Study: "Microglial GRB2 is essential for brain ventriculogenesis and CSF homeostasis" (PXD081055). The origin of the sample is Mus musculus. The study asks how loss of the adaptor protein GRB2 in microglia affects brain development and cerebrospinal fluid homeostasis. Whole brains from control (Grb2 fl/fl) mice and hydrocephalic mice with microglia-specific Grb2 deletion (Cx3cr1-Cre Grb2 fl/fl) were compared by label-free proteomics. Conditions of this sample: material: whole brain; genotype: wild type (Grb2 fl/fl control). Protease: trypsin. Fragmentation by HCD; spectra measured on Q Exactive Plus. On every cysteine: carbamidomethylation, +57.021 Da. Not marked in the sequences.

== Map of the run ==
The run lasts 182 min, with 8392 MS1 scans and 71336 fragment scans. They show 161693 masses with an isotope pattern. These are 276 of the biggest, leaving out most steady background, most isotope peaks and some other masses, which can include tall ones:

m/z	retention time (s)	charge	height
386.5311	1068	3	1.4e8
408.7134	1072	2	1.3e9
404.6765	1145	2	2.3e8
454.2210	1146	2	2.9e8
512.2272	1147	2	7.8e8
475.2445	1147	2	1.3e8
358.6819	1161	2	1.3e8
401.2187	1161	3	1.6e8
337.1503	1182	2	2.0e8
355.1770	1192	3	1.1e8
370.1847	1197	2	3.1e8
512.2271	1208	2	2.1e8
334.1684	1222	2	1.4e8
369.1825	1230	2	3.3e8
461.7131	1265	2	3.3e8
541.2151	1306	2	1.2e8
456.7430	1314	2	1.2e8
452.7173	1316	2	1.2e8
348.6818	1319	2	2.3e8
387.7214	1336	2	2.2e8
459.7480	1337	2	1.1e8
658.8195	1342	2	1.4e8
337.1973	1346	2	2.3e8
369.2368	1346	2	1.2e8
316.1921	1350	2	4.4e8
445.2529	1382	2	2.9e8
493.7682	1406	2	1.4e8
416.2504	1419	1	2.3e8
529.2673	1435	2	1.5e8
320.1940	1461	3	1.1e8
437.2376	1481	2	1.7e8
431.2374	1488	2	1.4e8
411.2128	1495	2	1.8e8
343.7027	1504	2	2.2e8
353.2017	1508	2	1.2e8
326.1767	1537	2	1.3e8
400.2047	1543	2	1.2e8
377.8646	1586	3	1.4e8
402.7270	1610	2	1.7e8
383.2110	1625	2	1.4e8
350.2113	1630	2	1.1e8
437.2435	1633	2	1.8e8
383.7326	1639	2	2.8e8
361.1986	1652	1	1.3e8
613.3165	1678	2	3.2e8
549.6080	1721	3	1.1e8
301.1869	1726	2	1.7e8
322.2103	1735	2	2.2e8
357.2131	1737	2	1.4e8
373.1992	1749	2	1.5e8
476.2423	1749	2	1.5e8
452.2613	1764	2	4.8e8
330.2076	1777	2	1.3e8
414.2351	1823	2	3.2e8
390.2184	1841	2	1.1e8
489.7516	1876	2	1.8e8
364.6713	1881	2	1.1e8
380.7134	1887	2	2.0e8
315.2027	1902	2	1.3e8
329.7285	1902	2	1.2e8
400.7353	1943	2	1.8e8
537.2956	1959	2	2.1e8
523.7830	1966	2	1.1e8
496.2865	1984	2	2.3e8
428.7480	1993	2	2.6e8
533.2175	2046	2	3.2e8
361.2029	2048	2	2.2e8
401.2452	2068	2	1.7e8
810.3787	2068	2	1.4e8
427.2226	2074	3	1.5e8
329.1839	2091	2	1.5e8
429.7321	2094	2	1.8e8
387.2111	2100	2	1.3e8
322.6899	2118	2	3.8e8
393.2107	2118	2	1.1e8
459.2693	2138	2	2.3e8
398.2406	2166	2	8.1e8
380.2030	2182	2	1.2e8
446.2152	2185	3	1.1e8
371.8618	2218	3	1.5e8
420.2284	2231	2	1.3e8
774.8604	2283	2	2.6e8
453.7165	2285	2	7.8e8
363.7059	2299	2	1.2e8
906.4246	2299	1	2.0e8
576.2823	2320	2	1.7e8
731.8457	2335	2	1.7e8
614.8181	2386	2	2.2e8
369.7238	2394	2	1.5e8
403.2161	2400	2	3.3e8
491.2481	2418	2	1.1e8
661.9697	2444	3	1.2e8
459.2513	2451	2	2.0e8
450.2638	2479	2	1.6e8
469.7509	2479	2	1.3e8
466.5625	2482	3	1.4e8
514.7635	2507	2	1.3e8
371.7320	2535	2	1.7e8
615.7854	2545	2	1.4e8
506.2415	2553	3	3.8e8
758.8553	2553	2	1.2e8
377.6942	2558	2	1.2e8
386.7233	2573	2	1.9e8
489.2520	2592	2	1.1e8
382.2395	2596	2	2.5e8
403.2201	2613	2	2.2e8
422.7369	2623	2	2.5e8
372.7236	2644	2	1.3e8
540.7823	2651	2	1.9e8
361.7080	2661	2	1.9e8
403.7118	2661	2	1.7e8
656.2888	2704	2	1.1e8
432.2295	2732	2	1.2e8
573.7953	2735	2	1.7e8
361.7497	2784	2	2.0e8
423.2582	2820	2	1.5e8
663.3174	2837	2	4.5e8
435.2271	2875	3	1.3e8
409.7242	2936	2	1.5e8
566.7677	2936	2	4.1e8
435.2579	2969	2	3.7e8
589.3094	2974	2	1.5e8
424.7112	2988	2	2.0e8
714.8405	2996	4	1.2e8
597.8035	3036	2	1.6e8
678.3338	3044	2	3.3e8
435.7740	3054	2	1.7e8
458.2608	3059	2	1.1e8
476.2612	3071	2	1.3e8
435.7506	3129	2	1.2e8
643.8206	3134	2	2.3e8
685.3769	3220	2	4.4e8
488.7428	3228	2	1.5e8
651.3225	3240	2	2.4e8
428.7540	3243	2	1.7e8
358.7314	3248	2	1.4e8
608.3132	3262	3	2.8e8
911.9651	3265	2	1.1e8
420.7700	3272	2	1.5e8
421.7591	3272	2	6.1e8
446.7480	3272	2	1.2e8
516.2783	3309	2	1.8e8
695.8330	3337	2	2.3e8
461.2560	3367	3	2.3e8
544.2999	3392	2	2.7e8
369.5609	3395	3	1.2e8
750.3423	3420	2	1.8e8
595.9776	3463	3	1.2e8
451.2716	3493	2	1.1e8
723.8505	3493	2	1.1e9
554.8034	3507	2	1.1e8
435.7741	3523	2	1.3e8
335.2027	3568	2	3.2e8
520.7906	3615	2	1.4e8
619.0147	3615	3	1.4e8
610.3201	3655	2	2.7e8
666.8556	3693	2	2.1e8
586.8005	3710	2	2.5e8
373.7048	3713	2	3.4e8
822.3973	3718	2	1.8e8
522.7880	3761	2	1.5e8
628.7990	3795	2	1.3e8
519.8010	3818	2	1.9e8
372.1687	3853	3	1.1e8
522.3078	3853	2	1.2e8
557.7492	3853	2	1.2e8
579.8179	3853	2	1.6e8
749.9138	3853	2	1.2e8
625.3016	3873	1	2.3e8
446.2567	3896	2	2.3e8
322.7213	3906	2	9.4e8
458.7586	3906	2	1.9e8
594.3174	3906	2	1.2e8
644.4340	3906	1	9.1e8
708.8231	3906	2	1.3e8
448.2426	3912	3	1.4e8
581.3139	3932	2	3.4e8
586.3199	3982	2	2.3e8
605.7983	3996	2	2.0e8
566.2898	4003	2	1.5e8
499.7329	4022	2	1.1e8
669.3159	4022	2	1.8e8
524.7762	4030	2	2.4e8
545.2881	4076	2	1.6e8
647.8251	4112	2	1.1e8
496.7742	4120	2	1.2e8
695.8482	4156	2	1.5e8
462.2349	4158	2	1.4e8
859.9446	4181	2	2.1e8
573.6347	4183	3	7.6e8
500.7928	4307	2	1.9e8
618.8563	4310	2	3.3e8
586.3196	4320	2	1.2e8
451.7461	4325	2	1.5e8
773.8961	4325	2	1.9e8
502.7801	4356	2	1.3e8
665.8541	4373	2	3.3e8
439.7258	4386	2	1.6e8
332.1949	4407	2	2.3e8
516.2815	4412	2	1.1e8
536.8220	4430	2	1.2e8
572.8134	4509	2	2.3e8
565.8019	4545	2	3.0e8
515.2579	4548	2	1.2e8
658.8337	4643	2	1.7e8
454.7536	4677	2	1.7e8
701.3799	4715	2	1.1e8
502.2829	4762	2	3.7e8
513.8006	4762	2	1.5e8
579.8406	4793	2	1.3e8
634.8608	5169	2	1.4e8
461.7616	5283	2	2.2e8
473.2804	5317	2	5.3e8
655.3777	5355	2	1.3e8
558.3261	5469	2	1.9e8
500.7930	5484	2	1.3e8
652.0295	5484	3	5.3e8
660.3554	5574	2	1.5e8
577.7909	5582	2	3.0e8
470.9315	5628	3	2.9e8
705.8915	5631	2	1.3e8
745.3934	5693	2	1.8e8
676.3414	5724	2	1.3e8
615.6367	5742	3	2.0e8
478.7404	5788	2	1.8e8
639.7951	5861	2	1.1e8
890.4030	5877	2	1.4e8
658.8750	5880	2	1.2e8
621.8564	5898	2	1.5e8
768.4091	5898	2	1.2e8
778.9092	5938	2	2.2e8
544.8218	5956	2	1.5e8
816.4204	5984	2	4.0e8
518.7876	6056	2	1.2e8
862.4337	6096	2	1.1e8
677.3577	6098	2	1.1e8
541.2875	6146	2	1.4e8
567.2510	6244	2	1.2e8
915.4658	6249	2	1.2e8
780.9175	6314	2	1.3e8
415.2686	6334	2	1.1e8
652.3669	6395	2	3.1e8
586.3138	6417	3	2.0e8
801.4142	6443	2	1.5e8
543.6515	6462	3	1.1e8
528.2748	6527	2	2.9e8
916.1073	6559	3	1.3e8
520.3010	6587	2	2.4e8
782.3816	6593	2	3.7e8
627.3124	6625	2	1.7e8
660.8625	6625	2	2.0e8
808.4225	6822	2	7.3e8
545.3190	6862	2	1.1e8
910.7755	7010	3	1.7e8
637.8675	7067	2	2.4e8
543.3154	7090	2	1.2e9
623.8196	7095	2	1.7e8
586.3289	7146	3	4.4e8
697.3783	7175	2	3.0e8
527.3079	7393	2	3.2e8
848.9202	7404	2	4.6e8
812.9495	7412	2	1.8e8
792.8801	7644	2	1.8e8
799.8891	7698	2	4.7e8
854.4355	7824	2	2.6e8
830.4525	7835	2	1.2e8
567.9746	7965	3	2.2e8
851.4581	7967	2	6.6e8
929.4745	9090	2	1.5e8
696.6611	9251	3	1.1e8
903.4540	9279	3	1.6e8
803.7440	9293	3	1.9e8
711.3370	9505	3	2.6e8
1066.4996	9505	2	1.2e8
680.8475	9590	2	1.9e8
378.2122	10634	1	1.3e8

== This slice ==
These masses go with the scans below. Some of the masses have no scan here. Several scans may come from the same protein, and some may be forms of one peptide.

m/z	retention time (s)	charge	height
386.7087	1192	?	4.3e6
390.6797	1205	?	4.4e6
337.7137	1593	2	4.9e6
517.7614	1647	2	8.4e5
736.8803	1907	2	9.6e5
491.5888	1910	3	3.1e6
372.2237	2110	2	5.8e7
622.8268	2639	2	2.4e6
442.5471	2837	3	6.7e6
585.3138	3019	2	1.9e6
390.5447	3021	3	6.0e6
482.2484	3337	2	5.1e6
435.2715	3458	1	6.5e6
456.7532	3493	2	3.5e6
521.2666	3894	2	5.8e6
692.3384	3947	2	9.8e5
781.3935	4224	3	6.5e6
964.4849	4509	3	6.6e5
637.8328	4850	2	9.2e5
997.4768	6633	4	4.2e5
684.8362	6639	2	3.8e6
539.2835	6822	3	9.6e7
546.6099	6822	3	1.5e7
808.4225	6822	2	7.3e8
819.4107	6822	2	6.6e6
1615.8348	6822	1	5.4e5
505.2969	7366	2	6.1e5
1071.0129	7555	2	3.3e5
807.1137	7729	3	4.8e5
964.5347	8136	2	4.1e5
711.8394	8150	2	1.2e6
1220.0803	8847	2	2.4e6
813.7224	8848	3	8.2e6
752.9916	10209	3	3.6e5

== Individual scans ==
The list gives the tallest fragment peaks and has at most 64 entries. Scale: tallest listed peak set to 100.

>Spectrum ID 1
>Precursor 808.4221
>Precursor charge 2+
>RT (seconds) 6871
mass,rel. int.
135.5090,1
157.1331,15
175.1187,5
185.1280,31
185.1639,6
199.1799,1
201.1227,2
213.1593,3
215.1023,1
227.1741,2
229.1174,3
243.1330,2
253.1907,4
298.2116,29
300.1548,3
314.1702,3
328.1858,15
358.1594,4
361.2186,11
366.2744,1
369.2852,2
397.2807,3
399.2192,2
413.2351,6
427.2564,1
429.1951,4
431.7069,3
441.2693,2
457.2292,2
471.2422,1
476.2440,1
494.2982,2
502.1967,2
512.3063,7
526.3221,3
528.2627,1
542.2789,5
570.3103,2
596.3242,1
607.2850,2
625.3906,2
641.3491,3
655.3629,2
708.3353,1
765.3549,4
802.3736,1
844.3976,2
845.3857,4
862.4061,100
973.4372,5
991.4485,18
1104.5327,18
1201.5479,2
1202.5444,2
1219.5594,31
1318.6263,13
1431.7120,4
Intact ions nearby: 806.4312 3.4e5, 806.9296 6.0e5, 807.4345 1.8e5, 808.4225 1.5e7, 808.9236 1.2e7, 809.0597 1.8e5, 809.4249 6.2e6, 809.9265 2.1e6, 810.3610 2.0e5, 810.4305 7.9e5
Best hit: AILVDLEPGTMDSVR, almost certain, 99%
Source protein: Tubulin beta-2B chain (Tubb2b, Q9CWF2) (or a close relative)
Assigned peaks:
157.1331: a2
175.1187: y1
185.1280: b2
185.1639: int LV-CO
199.1799: int IL-CO
201.1227: int DL-CO
213.1593: int LV
215.1023: int VD
227.1741: int IL
229.1174: int DL
243.1330: int LE
298.2116: b3
328.1858: int LVD
358.1594: int DLE
361.2186: y3
369.2852: a4
397.2807: b4
431.7069: y8++
441.2693: int ILVD
457.2292: int VDLE
476.2440: y4
494.2982: b5-H2O
502.1967: int PGTMD
512.3063: b5
607.2850: y5
625.3906: b6
708.3353: y6
765.3549: y7
844.3976: y8-H2O
845.3857: y8-NH3
862.4061: y8
973.4372: y9-H2O
991.4485: y9
1104.5327: y10
1201.5479: y11-H2O
1202.5444: y11-H2O isotope
1219.5594: y11
1318.6263: y12
1431.7120: y13

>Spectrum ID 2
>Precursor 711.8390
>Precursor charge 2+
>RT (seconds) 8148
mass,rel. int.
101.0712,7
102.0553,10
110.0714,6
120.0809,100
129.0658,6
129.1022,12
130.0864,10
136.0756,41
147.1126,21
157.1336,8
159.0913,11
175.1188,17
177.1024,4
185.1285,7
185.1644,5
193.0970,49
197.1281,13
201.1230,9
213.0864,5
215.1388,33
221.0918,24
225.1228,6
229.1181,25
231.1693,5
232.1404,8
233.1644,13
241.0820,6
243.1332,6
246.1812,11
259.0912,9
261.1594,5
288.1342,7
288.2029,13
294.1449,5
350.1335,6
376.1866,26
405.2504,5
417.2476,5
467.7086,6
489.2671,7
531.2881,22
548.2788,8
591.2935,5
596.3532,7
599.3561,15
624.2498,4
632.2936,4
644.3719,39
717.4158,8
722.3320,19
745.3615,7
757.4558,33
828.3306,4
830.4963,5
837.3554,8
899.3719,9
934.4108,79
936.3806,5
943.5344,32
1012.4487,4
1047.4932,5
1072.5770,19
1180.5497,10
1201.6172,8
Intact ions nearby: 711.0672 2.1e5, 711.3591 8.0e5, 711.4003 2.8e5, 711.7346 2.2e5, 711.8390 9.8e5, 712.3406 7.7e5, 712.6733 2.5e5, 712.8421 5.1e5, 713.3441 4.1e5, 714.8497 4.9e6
Best hit: LDFLPDMMVEGR, almost certain, 99%
Source protein: CUGBP, Elav-like family member 2 (Celf2, A0AAA9WVX7)
Assigned peaks:
102.0553: imm E
120.0809: imm F
175.1188: y1
201.1230: a2
229.1181: b2
232.1404: y2
376.1866: b3
467.7086: y8++
489.2671: b4
591.2935: y5
722.3320: y6
837.3554: y7
934.4108: y8
1047.4932: y9
Another precursor seems to contribute: GYEEWLLNEIR [z=2] - b2 221.0918, y2 288.2029, b3 350.1335, y3 417.2476, y4 531.2881, y5 644.3719, y6 757.4558, y7 943.5344, y8 1072.5770, y9 1201.6172

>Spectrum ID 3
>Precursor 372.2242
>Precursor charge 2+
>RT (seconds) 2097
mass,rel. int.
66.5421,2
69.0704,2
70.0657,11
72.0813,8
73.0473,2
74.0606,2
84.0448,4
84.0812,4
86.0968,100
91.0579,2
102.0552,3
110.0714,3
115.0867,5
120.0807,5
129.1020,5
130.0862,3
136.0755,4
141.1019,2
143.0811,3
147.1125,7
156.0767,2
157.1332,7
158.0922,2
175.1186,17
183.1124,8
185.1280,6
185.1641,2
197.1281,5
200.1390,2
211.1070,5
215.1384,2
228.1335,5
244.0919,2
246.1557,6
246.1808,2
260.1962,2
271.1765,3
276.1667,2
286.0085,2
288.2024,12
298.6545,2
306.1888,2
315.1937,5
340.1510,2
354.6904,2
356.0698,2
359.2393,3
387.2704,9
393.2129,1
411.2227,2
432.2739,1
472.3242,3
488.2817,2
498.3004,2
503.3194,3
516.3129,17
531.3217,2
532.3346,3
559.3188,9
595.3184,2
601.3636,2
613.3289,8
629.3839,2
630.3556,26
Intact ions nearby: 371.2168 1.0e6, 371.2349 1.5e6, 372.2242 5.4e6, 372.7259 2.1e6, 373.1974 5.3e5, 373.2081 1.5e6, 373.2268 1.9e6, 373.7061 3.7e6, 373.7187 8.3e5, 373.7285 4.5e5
Best hit: LAALEAR, more likely than not, 65%; or IAALEAR, less likely, 30%
These differ only by I and L, which have the same mass.
Source protein: Centrosomal protein of 170 kDa protein B (Cep170b, Q80U49) (or a close relative)
Assigned peaks under the best match:
84.0448: imm E-H2O
86.0968: imm L/I
102.0552: imm E
115.0867: int AA-CO
143.0811: int AA
157.1332: a2
158.0922: y1-NH3
175.1186: y1
185.1280: b2
246.1557: y2
488.2817: y4
559.3188: y5
613.3289: y6-NH3
630.3556: y6

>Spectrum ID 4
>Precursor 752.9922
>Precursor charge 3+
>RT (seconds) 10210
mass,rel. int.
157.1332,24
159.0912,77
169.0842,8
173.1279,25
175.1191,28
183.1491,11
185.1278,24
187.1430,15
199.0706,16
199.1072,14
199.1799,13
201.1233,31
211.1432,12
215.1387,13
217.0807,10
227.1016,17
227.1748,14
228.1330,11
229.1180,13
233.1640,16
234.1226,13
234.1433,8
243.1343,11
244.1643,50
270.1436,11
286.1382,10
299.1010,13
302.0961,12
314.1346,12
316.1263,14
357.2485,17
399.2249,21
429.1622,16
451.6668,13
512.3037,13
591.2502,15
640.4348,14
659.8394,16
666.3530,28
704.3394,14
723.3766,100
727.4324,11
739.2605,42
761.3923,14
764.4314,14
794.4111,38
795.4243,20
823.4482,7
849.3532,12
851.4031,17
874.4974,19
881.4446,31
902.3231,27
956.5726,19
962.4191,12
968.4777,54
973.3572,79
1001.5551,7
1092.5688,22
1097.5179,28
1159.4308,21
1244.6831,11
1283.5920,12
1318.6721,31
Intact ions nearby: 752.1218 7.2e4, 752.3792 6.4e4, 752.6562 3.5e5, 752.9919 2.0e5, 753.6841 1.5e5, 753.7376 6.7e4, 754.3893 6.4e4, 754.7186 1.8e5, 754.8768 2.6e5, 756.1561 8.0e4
Best hit: no peptide assigned
Part of the spectrum fits: ALVDILSEVPESMFQEILPK [z=3] - b2 185.1278, y2 244.1643, y3 357.2485, b4 399.2249, y6 727.4324, y7 874.4974, y9 1092.5688, y11 1318.6721

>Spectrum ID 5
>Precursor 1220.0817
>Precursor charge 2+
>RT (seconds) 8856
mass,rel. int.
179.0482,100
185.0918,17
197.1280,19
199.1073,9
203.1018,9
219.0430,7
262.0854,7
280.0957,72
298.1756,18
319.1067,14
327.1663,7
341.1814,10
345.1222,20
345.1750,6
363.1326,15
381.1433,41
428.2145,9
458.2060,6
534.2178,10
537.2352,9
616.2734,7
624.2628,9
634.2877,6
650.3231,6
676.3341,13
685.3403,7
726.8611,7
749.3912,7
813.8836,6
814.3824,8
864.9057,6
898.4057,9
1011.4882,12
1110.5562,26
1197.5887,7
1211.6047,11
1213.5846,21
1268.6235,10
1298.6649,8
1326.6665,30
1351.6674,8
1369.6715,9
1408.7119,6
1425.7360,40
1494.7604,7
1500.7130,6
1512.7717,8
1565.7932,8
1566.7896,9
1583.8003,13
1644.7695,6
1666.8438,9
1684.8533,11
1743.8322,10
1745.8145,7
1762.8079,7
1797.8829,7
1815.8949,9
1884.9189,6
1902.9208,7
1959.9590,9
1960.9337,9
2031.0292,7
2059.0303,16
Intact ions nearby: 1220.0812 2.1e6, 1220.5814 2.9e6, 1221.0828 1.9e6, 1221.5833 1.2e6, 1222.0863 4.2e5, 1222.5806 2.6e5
Best hit: LTTPTYGDLNHLVSATMSGVTTC, almost certain, 99%
Source protein: Tubulin beta-2B chain (Tubb2b, Q9CWF2) (or a close relative)
Assigned peaks:
179.0482: y1
185.0918: int TT-H2O
197.1280: b2-H2O
199.1073: int TP
203.1018: int TT
262.0854: y2-H2O
280.0957: y2
298.1756: b3-H2O
345.1750: int SGVT
363.1326: y3-H2O
381.1433: y3
534.2178: int PTYGD
537.2352: y5
624.2628: y6
1213.5846: b11
1298.6649: a12
1326.6665: b12
1408.7119: b13-NH3
1425.7360: b13
1494.7604: b14-H2O
1512.7717: b14
1565.7932: b15-H2O
1566.7896: b15-NH3
1583.8003: b15
1666.8438: b16-H2O
1684.8533: b16
1762.8079: y17
1797.8829: b17-H2O
1815.8949: b17
1884.9189: b18-H2O
1902.9208: b18
1959.9590: b19
2031.0292: a20
2059.0303: b20

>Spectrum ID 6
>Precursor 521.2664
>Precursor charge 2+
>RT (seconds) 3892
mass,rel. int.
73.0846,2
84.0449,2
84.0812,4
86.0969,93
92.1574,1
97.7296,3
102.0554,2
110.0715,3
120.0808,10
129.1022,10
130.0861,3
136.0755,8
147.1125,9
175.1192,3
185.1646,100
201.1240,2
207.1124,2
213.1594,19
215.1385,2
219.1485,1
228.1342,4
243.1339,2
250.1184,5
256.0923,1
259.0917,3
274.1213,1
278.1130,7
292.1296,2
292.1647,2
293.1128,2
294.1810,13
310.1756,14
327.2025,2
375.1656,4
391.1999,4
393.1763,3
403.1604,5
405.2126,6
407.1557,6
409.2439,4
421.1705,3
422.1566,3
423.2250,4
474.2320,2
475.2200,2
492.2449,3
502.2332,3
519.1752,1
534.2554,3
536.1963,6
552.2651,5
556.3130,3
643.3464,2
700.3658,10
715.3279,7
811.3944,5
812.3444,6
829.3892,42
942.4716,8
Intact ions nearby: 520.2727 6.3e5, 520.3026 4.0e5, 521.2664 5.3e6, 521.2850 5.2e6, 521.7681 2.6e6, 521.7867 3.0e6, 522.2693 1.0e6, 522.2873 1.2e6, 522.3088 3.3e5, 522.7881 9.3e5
Best hit: VINYEEFK, almost certain, 99%
Source protein: Tubulin polymerization-promoting protein family member 3 (Tppp3, Q9CRB6)
Assigned peaks:
84.0449: imm E-H2O
84.0812: imm K-NH3
86.0969: imm L/I
102.0554: imm E
120.0808: imm F
129.1022: y1-H2O
130.0861: y1-NH3
136.0755: imm Y
147.1125: y1
185.1646: a2
213.1594: b2
228.1342: int IN
250.1184: int NY-CO
259.0917: int EE
278.1130: int NY
293.1128: int YE
294.1810: y2
310.1756: b3-NH3
327.2025: b3
391.1999: int INY
405.2126: y3-H2O
407.1557: int NYE
422.1566: int YEE
423.2250: y3
534.2554: y4-H2O
536.1963: int NYEE
552.2651: y4
715.3279: y5
812.3444: y6-NH3
Another precursor seems to contribute: VIEGSFVYK [z=2] - y3 409.2439, y4 556.3130, y5 643.3464, y6 700.3658

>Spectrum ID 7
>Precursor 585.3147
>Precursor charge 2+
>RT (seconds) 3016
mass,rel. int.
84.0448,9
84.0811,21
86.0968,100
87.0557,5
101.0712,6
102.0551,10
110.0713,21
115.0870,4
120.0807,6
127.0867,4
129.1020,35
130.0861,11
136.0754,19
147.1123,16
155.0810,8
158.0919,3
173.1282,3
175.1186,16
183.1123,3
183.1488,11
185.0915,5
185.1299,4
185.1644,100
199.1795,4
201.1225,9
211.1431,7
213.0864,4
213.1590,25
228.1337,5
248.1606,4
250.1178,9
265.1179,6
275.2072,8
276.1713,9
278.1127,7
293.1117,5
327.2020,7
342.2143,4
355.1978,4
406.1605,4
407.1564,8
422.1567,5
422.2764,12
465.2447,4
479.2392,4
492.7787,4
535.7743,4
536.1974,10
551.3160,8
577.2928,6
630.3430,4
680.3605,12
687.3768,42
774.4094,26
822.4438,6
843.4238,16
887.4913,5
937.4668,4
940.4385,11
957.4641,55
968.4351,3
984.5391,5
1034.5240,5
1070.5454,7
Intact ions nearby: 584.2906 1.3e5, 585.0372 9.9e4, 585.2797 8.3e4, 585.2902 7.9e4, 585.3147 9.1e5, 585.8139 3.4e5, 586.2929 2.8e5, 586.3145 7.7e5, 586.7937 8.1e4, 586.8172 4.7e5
Against scan 6, the neutral mass is about 128.10 Da heavier. Recurring here: scan 6's b2, b3 and y1. Moved by the same mass: that scan's y2 to 422.2764 (y3 here), y3 to 551.3160 (y4 here), y4 to 680.3605 (y5 here), y5 to 843.4238 (y6 here).
Best hit: VINYEEFKK, almost certain, 99%
Source protein: Tubulin polymerization-promoting protein family member 3 (Tppp3, Q9CRB6)
Assigned peaks:
84.0448: imm E-H2O
84.0811: imm K-NH3
86.0968: imm L/I
87.0557: imm N
102.0551: imm E
120.0807: imm F
129.1020: y1-H2O
130.0861: y1-NH3
136.0754: imm Y
147.1123: y1
185.1644: a2
213.1590: b2
228.1337: int IN
250.1178: int NY-CO
265.1179: int YE-CO
275.2072: y2
276.1713: int FK
278.1127: int NY
293.1117: int YE
327.2020: b3
406.1605: int EEF
407.1564: int NYE
422.1567: int YEE
422.2764: y3
479.2392: y7++
535.7743: y8++
536.1974: int NYEE
551.3160: y4
680.3605: y5
843.4238: y6
940.4385: y7-NH3
957.4641: y7
1070.5454: y8

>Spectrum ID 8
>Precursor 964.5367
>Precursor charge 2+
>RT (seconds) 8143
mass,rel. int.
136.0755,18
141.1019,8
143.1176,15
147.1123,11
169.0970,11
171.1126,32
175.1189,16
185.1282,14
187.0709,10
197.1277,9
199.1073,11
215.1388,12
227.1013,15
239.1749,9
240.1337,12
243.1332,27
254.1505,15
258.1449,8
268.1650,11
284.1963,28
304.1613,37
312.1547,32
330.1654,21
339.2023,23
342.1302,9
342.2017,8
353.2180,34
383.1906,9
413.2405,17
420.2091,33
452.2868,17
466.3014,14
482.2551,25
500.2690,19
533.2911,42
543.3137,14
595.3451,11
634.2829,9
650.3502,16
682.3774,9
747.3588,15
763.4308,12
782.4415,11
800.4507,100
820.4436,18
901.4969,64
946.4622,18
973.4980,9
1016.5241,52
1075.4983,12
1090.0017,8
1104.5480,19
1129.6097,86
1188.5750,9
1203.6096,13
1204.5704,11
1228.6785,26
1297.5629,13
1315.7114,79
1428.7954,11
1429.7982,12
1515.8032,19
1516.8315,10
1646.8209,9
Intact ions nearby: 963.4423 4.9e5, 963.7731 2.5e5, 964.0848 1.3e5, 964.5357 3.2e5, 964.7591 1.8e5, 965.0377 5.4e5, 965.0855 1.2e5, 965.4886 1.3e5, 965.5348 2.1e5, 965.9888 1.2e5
Best hit: AVLESISVIDTPGILSGEK, almost certain, 99%
Source protein: EH domain-containing protein 3 (Ehd3, Q9QXY6)
Assigned peaks:
143.1176: a2
147.1123: y1
171.1126: b2
187.0709: int GE
199.1073: int TP
215.1388: int LE-CO
243.1332: int LE
258.1449: y2-H2O
268.1650: int PGI
284.1963: b3
312.1547: int LES-H2O
330.1654: int LES
342.2017: int VLE
413.2405: b4
420.2091: y4
482.2551: b5-H2O
500.2690: b5
533.2911: y5
595.3451: b6-H2O
682.3774: b7-H2O
782.4415: y8-H2O
800.4507: y8
901.4969: y9
1016.5241: y10
1129.6097: y11
1228.6785: y12
1315.7114: y13
1428.7954: y14
1429.7982: y14 isotope

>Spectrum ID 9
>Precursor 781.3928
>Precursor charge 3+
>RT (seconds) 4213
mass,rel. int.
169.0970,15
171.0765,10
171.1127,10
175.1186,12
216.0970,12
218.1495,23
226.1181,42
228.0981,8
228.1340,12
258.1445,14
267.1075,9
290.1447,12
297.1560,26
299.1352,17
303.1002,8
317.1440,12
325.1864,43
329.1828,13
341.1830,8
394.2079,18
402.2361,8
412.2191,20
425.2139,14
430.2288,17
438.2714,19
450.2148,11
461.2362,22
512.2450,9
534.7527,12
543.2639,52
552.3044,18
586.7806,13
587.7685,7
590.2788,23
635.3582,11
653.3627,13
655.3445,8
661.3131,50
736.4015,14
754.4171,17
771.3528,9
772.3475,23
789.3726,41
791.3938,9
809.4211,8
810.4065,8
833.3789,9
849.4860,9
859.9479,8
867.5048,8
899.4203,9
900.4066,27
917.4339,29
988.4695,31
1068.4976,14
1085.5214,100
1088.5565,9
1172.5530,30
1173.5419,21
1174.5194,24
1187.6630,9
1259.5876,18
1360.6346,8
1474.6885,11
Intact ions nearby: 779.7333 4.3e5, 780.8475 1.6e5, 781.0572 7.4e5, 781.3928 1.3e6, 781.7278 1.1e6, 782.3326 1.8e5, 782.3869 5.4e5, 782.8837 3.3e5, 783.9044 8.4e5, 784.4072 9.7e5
Best hit: no reliable match

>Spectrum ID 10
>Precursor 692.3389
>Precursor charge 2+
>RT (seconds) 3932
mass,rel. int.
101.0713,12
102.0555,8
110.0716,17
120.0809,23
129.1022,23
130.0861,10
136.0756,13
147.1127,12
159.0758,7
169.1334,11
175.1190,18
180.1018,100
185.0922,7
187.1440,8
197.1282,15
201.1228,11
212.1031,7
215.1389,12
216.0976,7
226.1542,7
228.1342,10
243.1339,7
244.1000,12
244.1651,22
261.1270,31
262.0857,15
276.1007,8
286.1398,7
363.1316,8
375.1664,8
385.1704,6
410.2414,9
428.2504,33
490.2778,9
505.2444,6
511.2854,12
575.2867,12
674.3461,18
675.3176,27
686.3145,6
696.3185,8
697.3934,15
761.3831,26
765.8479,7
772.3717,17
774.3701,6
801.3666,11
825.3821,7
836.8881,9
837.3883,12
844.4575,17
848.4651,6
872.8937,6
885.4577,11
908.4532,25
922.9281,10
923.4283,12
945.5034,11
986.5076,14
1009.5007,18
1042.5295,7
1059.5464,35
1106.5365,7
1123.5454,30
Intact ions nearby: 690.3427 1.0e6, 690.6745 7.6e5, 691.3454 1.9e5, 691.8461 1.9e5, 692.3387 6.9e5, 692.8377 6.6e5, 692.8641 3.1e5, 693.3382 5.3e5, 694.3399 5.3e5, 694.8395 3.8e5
Best hit: IM[Oxidation]NTFSVM[Oxidation]PSPK, almost certain, 99%
Source protein: Tubulin beta-2B chain (Tubb2b, Q9CWF2) (or a close relative)
Assigned peaks:
120.0809: imm F
129.1022: y1-H2O
130.0861: y1-NH3
147.1127: y1
197.1282: b2-CH4SO
226.1542: y2-H2O
244.1651: y2
261.1270: b2
363.1316: int M[Oxidation]NT
375.1664: b3
410.2414: y4-H2O
428.2504: y4
511.2854: y5-CH4SO
575.2867: y5
674.3461: y6
761.3831: y7
844.4575: y8-CH4SO
908.4532: y8
945.5034: y9-CH4SO
1009.5007: y9
1059.5464: y10-CH4SO
1123.5454: y10

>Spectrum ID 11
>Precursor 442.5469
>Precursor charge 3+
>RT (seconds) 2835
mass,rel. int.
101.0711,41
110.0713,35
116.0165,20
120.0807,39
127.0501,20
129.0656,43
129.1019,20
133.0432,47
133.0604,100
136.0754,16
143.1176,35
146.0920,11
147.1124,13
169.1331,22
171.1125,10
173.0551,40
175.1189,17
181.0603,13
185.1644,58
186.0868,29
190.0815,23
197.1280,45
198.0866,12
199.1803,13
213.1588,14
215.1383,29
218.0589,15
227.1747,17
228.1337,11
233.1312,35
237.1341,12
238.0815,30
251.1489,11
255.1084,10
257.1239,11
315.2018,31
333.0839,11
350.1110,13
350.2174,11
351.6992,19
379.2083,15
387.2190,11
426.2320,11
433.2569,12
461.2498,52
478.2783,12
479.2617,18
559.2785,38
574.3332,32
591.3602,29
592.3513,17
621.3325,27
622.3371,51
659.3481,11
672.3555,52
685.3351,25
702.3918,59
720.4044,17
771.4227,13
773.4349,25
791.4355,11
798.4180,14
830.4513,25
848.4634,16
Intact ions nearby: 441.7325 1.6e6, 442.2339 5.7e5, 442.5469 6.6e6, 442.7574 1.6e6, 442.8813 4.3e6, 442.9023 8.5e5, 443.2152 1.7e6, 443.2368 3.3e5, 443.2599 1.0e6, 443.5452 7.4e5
Best hit: EIVHIQAGQCGN, about even, 50%; or EIVHLQAGQCGN, about even, 50%
These differ only by I and L, which have the same mass.
Source protein: Tubulin beta-2B chain (Tubb2b, Q9CWF2) (or a close relative)
Assigned peaks under the best match:
101.0711: imm Q
110.0713: imm H
133.0432: imm C(cam)
133.0604: y1
173.0551: y2-NH3
190.0815: y2
215.1383: a2
257.1239: int QAG
333.0839: y3-NH3
350.1110: y3
350.2174: int IVH
351.6992: b6-H2O++
379.2083: int HIQ
387.2190: b7-H2O++
461.2498: b4-H2O
478.2783: int VHIQ
479.2617: b4
574.3332: b5-H2O
592.3513: b5
702.3918: b6-H2O
720.4044: b6
773.4349: b7-H2O
791.4355: b7
830.4513: b8-H2O
848.4634: b8

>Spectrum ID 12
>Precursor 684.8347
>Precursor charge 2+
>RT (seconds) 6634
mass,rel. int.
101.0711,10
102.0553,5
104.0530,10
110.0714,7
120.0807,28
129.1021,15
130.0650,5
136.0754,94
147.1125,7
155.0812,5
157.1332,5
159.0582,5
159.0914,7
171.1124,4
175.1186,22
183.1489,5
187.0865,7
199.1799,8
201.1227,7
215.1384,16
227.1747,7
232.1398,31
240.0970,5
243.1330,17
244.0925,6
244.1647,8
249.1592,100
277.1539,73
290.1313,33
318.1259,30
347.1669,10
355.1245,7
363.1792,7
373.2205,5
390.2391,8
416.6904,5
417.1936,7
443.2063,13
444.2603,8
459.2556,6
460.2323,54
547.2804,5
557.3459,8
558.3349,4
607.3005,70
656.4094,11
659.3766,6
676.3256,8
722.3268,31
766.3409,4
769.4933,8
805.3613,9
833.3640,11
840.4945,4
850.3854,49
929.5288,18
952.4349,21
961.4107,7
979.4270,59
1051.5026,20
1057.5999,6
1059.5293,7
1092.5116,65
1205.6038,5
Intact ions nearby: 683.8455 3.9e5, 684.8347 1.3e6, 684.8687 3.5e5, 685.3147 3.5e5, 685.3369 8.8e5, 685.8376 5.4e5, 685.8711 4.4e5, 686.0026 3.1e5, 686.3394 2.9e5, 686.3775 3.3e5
Best hit: YLLEQDFPGMR, almost certain, 99%
Source protein: EH domain-containing protein 3 (Ehd3, Q9QXY6) (or a close relative)
Assigned peaks:
101.0711: imm Q
102.0553: imm E
104.0530: imm M
120.0807: imm F
136.0754: imm Y
155.0812: int PG
175.1186: y1
199.1799: int LL-CO
215.1384: int LE-CO
227.1747: int LL
243.1330: int LE
244.0925: int QD
249.1592: a2
277.1539: b2
363.1792: y3
390.2391: b3
416.6904: y7-H2O++
443.2063: y4-NH3
460.2323: y4
607.3005: y5
676.3256: p-NH3++
722.3268: y6
833.3640: y7-NH3
850.3854: y7
961.4107: y8-H2O
979.4270: y8
1092.5116: y9
1205.6038: y10

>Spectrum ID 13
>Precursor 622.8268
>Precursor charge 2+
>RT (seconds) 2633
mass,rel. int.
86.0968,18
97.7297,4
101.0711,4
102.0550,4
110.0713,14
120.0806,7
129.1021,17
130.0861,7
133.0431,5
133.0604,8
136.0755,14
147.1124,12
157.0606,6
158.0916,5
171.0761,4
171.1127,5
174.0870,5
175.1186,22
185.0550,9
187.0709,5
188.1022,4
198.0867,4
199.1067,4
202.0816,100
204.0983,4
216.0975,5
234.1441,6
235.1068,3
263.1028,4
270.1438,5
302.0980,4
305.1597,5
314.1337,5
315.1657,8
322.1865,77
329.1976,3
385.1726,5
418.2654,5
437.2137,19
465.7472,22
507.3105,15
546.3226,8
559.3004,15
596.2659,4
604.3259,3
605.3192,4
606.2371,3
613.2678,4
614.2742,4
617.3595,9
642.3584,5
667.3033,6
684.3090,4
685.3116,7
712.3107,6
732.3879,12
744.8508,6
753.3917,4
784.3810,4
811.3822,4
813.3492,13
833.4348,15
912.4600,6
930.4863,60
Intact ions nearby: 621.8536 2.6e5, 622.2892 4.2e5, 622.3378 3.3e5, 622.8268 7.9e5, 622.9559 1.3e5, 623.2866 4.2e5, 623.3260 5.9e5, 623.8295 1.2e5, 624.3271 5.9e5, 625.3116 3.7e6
Best hit: SNLPTDAGATAVK, almost certain, 99%
Source protein: Phosphatidylinositol 3,4,5-trisphosphate-dependent Rac exchanger 1 protein (Prex1, Q69ZK0)
Assigned peaks:
86.0968: imm L/I
129.1021: y1-H2O
130.0861: y1-NH3
147.1124: y1
171.1127: int AV
174.0870: a2
185.0550: b2-NH3
187.0709: int DA
199.1067: int PT
202.0816: b2
314.1337: int PTD
315.1657: b3
385.1726: int PTDA
418.2654: y4
465.7472: y10++
546.3226: y6
617.3595: y7
732.3879: y8
833.4348: y9
930.4863: y10

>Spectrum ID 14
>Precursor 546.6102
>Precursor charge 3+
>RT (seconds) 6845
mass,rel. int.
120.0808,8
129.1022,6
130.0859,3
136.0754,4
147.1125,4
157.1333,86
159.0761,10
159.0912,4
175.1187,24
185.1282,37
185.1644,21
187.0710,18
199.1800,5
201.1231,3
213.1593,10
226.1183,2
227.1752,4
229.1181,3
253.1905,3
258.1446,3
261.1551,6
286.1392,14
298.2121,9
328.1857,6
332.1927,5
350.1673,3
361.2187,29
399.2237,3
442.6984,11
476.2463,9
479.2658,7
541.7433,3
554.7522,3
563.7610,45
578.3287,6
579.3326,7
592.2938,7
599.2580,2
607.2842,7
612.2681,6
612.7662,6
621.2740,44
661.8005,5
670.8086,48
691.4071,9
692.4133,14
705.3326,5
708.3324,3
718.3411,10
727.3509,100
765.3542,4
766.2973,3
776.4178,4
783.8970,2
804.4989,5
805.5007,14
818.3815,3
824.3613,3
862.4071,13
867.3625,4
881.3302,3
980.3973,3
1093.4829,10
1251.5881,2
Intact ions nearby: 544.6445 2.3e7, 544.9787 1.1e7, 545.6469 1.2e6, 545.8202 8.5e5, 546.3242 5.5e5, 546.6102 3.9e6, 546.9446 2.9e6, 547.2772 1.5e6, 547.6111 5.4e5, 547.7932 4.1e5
Relative to scan 1, the neutral mass is about 21.98 Da heavier. The peaks in common include scan 1's b3, y1, y3, y4, y5, y6, y7 and y8.
Best hit: AILVDLEPGTMDSVR + a sodium ion in place of a proton (+21.982 Da) (site open), highly likely, 90%
Source protein: Tubulin beta-2B chain (Tubb2b, Q9CWF2) (or a close relative)
Assigned peaks:
157.1333: a2
159.0761: int GT
175.1187: y1
185.1282: b2
185.1644: int LV-CO
199.1800: int IL-CO
213.1593: int LV
227.1752: int IL
298.2121: b3
350.1673: int LVD[Cation:Na]
361.2187: y3
476.2463: y4
607.2842: y5
612.2681: y11-H2O++
612.7662: y11-NH3++
621.2740: y11++
661.8005: y12-H2O++
670.8086: y12++
708.3324: y6
718.3411: y13-H2O++
727.3509: y13++
765.3542: y7
776.4178: b7
783.8970: y14++
862.4071: y8

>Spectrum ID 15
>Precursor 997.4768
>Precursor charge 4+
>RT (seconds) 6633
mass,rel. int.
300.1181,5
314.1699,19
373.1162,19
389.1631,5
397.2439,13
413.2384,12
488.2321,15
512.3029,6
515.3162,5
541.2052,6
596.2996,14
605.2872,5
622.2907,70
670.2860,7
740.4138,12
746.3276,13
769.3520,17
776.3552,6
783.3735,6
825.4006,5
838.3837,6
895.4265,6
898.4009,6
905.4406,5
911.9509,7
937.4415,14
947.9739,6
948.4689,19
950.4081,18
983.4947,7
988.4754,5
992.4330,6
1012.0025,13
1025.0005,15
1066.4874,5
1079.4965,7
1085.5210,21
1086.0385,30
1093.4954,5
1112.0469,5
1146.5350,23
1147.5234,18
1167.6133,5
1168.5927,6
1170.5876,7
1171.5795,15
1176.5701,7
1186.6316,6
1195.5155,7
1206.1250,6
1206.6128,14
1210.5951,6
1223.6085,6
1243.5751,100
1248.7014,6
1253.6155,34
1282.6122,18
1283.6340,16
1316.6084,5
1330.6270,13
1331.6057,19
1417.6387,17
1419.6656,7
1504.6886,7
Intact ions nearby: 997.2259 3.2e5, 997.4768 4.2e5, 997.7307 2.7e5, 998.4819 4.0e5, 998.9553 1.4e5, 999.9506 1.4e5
Best hit: LLSTITEPTSAAPAPCDPSLVEETSSSPPVSEESEVDR at M+2, about even, 60%
Source protein: Phosphatidylinositol 3,4,5-trisphosphate-dependent Rac exchanger 1 protein (Prex1, Q69ZK0), if the peptide is right
Assigned peaks:
300.1181: int DPS
373.1162: int PCD
397.2439: b4-H2O
541.2052: int PAPCD
605.2872: y5
622.2907: y11++
670.2860: int PCDPSL
740.4138: b7-H2O
950.4081: y8
1146.5350: y10
1167.6133: b12-H2O
1243.5751: y11
1330.6270: y12
1417.6387: y13
1504.6886: y14

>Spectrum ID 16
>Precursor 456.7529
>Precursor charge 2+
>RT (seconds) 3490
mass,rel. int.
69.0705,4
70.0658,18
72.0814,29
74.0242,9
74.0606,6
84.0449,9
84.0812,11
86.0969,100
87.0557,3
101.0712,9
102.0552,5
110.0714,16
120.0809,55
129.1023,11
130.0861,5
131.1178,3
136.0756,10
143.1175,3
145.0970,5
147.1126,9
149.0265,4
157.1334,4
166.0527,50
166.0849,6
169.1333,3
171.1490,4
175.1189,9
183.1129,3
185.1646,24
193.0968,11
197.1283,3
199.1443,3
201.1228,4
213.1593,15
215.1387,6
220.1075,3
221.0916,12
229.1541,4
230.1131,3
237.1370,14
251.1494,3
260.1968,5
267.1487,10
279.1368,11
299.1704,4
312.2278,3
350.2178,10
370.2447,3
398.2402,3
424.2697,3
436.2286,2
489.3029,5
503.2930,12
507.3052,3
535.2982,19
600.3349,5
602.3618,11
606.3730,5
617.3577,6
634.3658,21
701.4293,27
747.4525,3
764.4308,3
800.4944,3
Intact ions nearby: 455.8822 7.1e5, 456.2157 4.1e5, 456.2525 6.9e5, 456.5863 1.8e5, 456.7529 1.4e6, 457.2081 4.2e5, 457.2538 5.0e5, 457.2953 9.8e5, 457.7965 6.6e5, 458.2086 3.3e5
Best hit: VHIGQVIM[Oxidation], almost certain, 98%
Source protein: Large ribosomal subunit protein uL16 (Rpl10, Q6ZWV3) (or a close relative)
Assigned peaks:
72.0814: imm V
84.0449: imm Q-NH3
86.0969: imm L/I
101.0712: imm Q
102.0552: y1-CH4SO
110.0714: imm H
166.0527: y1
215.1387: y2-CH4SO
237.1370: b2
279.1368: y2
299.1704: int IGQ
350.2178: b3
398.2402: int IGQV
436.2286: int HIGQ
507.3052: a5
535.2982: b5
606.3730: a6
634.3658: b6
747.4525: b7

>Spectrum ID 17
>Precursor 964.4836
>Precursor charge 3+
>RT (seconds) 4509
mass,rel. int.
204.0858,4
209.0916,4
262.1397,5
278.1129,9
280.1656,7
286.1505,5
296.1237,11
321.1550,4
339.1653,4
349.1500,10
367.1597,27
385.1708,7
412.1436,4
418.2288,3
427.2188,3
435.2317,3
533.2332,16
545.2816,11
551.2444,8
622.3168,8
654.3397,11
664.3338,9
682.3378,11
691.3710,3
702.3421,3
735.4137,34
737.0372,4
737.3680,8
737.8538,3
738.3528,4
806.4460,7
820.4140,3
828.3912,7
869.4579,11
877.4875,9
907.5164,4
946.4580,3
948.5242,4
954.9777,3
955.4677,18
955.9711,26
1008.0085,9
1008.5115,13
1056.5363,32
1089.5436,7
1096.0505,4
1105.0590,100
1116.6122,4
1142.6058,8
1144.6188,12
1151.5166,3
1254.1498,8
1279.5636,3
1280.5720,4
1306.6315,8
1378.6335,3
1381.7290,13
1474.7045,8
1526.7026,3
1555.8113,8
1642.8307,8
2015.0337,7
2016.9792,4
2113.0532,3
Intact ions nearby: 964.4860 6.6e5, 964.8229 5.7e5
Best hit: unidentified

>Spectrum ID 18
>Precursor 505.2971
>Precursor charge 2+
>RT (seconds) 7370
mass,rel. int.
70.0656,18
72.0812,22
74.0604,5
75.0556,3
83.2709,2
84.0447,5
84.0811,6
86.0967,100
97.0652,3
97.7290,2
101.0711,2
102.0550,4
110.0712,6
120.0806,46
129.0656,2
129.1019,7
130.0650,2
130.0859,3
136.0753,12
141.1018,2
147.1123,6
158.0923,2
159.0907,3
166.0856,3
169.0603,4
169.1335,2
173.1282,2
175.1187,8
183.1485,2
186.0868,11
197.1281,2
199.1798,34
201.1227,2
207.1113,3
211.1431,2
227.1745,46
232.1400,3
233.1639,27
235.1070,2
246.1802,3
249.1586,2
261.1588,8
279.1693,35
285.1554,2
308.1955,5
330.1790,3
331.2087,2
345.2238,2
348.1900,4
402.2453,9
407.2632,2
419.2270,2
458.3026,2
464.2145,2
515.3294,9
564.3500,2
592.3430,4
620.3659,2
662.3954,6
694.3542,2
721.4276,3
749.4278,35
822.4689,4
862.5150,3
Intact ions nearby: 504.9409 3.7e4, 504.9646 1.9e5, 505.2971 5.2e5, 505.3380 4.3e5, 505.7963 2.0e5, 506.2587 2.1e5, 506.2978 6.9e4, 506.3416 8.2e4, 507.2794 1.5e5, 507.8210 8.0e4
Best hit: FLSFLAVGR, almost certain, 99%
Source protein: Amyloid beta precursor protein binding family B member 1 (Apbb1, Q9QXJ1)
Assigned peaks:
72.0812: imm V
86.0967: imm L/I
120.0806: imm F
158.0923: y1-NH3
173.1282: int LS-CO
175.1187: y1
201.1227: int LS
207.1113: int SF-CO
232.1400: y2
233.1639: a2
235.1070: int SF
261.1588: b2
330.1790: b3-H2O
331.2087: y3
348.1900: b3
402.2453: y4
419.2270: int SFLA
515.3294: y5
662.3954: y6
749.4278: y7
862.5150: y8

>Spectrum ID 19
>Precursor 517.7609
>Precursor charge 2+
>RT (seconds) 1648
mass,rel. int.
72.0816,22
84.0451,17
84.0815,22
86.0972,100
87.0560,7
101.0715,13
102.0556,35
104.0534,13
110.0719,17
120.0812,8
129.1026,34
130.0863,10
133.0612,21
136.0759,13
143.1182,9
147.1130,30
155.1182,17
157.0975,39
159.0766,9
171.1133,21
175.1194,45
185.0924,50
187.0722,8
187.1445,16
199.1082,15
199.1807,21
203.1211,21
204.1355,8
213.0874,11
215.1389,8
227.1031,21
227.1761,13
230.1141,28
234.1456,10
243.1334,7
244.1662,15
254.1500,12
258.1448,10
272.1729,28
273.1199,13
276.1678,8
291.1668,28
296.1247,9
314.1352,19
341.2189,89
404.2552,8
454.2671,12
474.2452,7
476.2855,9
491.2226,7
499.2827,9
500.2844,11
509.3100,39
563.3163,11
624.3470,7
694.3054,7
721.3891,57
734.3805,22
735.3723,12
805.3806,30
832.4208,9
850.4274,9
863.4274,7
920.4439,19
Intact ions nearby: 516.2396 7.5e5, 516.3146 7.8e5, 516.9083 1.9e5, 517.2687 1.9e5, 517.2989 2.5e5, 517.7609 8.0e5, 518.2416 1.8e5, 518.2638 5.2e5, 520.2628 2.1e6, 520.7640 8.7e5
Best hit: SPEPDPAPPK, almost certain, 99%
Source protein: Centrosomal protein of 170 kDa protein B (Cep170b, Q80U49)
Assigned peaks:
84.0451: imm E-H2O
84.0815: imm K-NH3
102.0556: imm E
129.1026: y1-H2O
130.0863: y1-NH3
147.1130: y1
157.0975: a2
185.0924: b2
244.1662: y2
296.1247: b3-H2O
314.1352: b3
341.2189: y3
474.2452: y9++
509.3100: y5
694.3054: b7
721.3891: y7
832.4208: y8-H2O
850.4274: y8

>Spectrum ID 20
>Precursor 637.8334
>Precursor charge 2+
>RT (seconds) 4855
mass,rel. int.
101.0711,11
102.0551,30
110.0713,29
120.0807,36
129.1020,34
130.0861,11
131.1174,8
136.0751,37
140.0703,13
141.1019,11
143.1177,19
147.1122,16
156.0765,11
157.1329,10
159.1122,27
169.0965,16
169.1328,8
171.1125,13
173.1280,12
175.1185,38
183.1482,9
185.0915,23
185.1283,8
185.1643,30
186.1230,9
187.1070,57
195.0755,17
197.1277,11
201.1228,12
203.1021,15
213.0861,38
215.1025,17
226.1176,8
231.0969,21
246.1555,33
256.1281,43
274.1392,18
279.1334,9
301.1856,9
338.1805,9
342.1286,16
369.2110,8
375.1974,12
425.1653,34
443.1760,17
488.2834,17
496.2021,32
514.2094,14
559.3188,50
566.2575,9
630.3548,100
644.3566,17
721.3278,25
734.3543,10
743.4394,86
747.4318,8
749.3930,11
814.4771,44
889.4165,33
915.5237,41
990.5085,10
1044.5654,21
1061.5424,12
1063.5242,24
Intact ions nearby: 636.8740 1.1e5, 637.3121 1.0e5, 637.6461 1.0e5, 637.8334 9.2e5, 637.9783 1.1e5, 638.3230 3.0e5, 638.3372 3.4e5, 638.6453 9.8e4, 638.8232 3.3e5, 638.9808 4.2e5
Best hit: ETETALAALEAR, almost certain, 99%
Source protein: Centrosomal protein of 170 kDa protein B (Cep170b, Q80U49)
Assigned peaks:
102.0551: a1
157.1329: int AL-CO
175.1185: y1
185.1283: int AL
203.1021: a2
213.0861: b2-H2O
231.0969: b2
246.1555: y2
342.1286: b3-H2O
375.1974: y3
443.1760: b4-H2O
488.2834: y4
514.2094: b5-H2O
559.3188: y5
630.3548: y6
743.4394: y7
814.4771: y8
915.5237: y9
1044.5654: y10

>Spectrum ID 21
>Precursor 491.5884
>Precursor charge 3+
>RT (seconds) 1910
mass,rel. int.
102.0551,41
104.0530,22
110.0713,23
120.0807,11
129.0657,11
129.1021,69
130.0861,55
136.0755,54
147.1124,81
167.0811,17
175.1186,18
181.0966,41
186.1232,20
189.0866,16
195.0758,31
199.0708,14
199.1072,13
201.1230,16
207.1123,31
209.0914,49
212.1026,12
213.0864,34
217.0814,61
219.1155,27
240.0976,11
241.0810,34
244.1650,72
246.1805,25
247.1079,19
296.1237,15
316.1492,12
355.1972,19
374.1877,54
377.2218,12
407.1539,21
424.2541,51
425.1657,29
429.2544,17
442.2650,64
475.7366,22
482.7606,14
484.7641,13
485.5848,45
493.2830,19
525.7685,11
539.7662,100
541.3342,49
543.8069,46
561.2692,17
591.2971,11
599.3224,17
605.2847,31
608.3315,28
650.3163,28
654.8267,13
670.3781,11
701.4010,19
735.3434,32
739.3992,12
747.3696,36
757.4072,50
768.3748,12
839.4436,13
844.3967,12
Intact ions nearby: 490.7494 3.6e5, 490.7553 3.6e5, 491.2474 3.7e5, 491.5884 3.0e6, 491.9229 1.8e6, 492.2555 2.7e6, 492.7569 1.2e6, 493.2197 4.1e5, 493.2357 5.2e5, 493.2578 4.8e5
Best hit: QEETQRPVQMVK, almost certain, 99%
Source protein: EH domain-containing protein 3 (Ehd3, Q9QXY6)
Assigned peaks:
102.0551: imm E
104.0530: imm M
129.1021: y1-H2O
130.0861: y1-NH3
147.1124: y1
240.0976: b2-H2O
241.0810: b2-NH3
246.1805: y2
377.2218: y3
429.2544: y7++
475.7366: b8-H2O++
485.5848: p-H2O+++
493.2830: y8++
539.7662: b9-H2O++
543.8069: y9++
599.3224: y10-H2O++
605.2847: b10-H2O++
608.3315: y10++
654.8267: b11-H2O++
701.4010: y6

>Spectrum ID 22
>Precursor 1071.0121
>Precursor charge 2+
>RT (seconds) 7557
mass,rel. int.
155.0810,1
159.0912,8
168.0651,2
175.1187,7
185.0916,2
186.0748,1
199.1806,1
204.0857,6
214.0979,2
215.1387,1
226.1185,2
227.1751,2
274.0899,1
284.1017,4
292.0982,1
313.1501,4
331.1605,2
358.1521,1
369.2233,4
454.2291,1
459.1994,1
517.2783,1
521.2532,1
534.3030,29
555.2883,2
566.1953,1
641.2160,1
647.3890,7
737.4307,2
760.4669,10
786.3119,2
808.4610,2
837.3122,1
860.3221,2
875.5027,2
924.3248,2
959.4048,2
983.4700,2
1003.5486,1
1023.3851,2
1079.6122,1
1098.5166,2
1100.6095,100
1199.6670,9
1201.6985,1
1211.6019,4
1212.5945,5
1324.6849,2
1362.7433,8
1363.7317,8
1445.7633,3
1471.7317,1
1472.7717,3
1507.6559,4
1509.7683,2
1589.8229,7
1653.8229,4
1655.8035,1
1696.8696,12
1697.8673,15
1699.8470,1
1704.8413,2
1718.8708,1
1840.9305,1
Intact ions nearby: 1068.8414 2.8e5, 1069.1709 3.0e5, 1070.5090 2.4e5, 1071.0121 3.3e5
Best hit: WNGEGSM[Oxidation]YVPQDLLPVYR at M+1, almost certain, 99%
Source protein: Pyridoxal kinase (Pdxk, Q8K183)
Assigned peaks:
159.0912: imm W
175.1187: y1
199.1806: int LL-CO
226.1185: int PQ
227.1751: int LL
284.1017: b2-NH3
292.0982: int GSM[Oxidation]
358.1521: b3
454.2291: int PQDL
517.2783: y4-NH3
534.3030: y4
647.3890: y5
760.4669: y6
875.5027: y7
924.3248: b8-NH3
1003.5486: y8
1023.3851: b9-NH3
1100.6095: y9
1199.6670: y10
1362.7433: y11
1509.7683: y12
1589.8229: y14-CH4SO
1653.8229: y14
1718.8708: y15-CH4SO

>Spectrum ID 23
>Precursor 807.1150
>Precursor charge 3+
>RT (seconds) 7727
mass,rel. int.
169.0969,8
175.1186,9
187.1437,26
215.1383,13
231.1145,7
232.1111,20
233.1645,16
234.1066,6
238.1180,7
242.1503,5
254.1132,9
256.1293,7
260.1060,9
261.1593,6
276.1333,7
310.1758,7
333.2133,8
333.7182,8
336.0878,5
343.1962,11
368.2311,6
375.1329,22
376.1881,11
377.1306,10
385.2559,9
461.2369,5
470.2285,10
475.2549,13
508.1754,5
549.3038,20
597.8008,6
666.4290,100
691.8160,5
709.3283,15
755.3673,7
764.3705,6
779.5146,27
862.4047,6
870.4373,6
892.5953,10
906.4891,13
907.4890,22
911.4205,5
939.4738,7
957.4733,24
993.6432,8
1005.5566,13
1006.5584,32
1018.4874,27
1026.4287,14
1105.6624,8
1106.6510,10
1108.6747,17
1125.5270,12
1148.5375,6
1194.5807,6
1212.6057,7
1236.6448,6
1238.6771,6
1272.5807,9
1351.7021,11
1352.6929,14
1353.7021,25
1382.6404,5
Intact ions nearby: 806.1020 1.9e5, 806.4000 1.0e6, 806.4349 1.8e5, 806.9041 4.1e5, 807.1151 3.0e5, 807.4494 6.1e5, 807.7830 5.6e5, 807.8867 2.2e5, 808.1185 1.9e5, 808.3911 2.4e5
Best hit: ARPAAQSSTSPASVDTLLPALPLR, highly likely, 90%
Source protein: Centrosomal protein of 170 kDa protein B (Cep170b, Q80U49)
Assigned peaks:
175.1186: y1
238.1180: int SPA-H2O
256.1293: int SPA
333.7182: y6++
368.2311: y3-NH3
385.2559: y3
597.8008: b13-H2O++
666.4290: y6
755.3673: b16-H2O++
764.3705: b16++
779.5146: y7
870.4373: b9
892.5953: y8
957.4733: b10
993.6432: y9
1108.6747: y10
1194.5807: b13-H2O
1212.6057: b13

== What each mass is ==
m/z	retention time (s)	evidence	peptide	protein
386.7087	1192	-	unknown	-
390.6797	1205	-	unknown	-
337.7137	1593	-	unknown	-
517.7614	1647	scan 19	SPEPDPAPPK	Cep170b
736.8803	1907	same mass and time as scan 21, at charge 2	QEETQRPVQMVK	Ehd3
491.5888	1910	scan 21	QEETQRPVQMVK	Ehd3
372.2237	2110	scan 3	LAALEAR (I or L uncertain)	Cep170b (or a close relative)
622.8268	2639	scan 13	SNLPTDAGATAVK	Prex1
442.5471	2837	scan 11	EIVHIQAGQCGN (I or L uncertain)	Tubb2b (or a close relative)
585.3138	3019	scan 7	VINYEEFKK	Tppp3
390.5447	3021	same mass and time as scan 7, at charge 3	VINYEEFKK	Tppp3
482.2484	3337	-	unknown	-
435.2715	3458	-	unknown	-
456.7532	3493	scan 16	VHIGQVIM[Oxidation]	Rpl10 (or a close relative)
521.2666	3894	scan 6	VINYEEFK	Tppp3
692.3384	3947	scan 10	IM[Oxidation]NTFSVM[Oxidation]PSPK	Tubb2b (or a close relative)
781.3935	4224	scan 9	unknown	-
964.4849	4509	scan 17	unknown	-
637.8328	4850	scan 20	ETETALAALEAR	Cep170b
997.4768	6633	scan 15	LLSTITEPTSAAPAPCDPSLVEETSSSPPVSEESEVDR at M+2 (uncertain)	Prex1, if the peptide is right
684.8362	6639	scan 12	YLLEQDFPGMR	Ehd3 (or a close relative)
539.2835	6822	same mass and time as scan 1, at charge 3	AILVDLEPGTMDSVR	Tubb2b (or a close relative)
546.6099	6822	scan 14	AILVDLEPGTMDSVR plus a sodium ion in place of a proton (+21.982 Da), site not determined	Tubb2b (or a close relative)
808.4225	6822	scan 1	AILVDLEPGTMDSVR	Tubb2b (or a close relative)
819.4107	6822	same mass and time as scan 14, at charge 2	AILVDLEPGTMDSVR with a sodium ion in place of a proton (+21.982 Da) (unlocalised)	Tubb2b (or a close relative)
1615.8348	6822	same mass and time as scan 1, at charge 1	AILVDLEPGTMDSVR	Tubb2b (or a close relative)
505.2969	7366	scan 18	FLSFLAVGR	Apbb1
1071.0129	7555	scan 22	WNGEGSM[Oxidation]YVPQDLLPVYR at M+1	Pdxk
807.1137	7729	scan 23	ARPAAQSSTSPASVDTLLPALPLR	Cep170b
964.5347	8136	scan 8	AVLESISVIDTPGILSGEK	Ehd3
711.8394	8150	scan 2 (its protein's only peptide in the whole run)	LDFLPDMMVEGR	Celf2 (rests on one peptide)
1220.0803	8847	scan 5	LTTPTYGDLNHLVSATMSGVTTC	Tubb2b (or a close relative)
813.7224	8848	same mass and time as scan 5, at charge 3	LTTPTYGDLNHLVSATMSGVTTC	Tubb2b (or a close relative)
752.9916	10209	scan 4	unknown	-

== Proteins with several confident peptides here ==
- Scans 1, 5, 10, 11 and 14: 4 peptides of Tubulin beta-2B chain (Tubb2b, Q9CWF2). These scans cover residues 3-14, 63-77, 163-174 and 217-239 of its 445 residues. Each could also come from a close relative.
- Scans 3, 19, 20 and 23: 4 peptides of Centrosomal protein of 170 kDa protein B (Cep170b, Q80U49). These scans cover residues 843-852, 910-921 and 1524-1547 of its 1574 residues. 1 of the peptides could also come from a close relative.
- Scans 6 and 7: 2 peptides of Tubulin polymerization-promoting protein family member 3 (Tppp3, Q9CRB6). These scans cover residues 69-77 of its 176 residues.
- Scans 8, 12 and 21: 3 peptides of EH domain-containing protein 3 (Ehd3, Q9QXY6). These scans cover residues 77-87, 144-162 and 399-410 of its 535 residues. 1 of the peptides could also come from a close relative.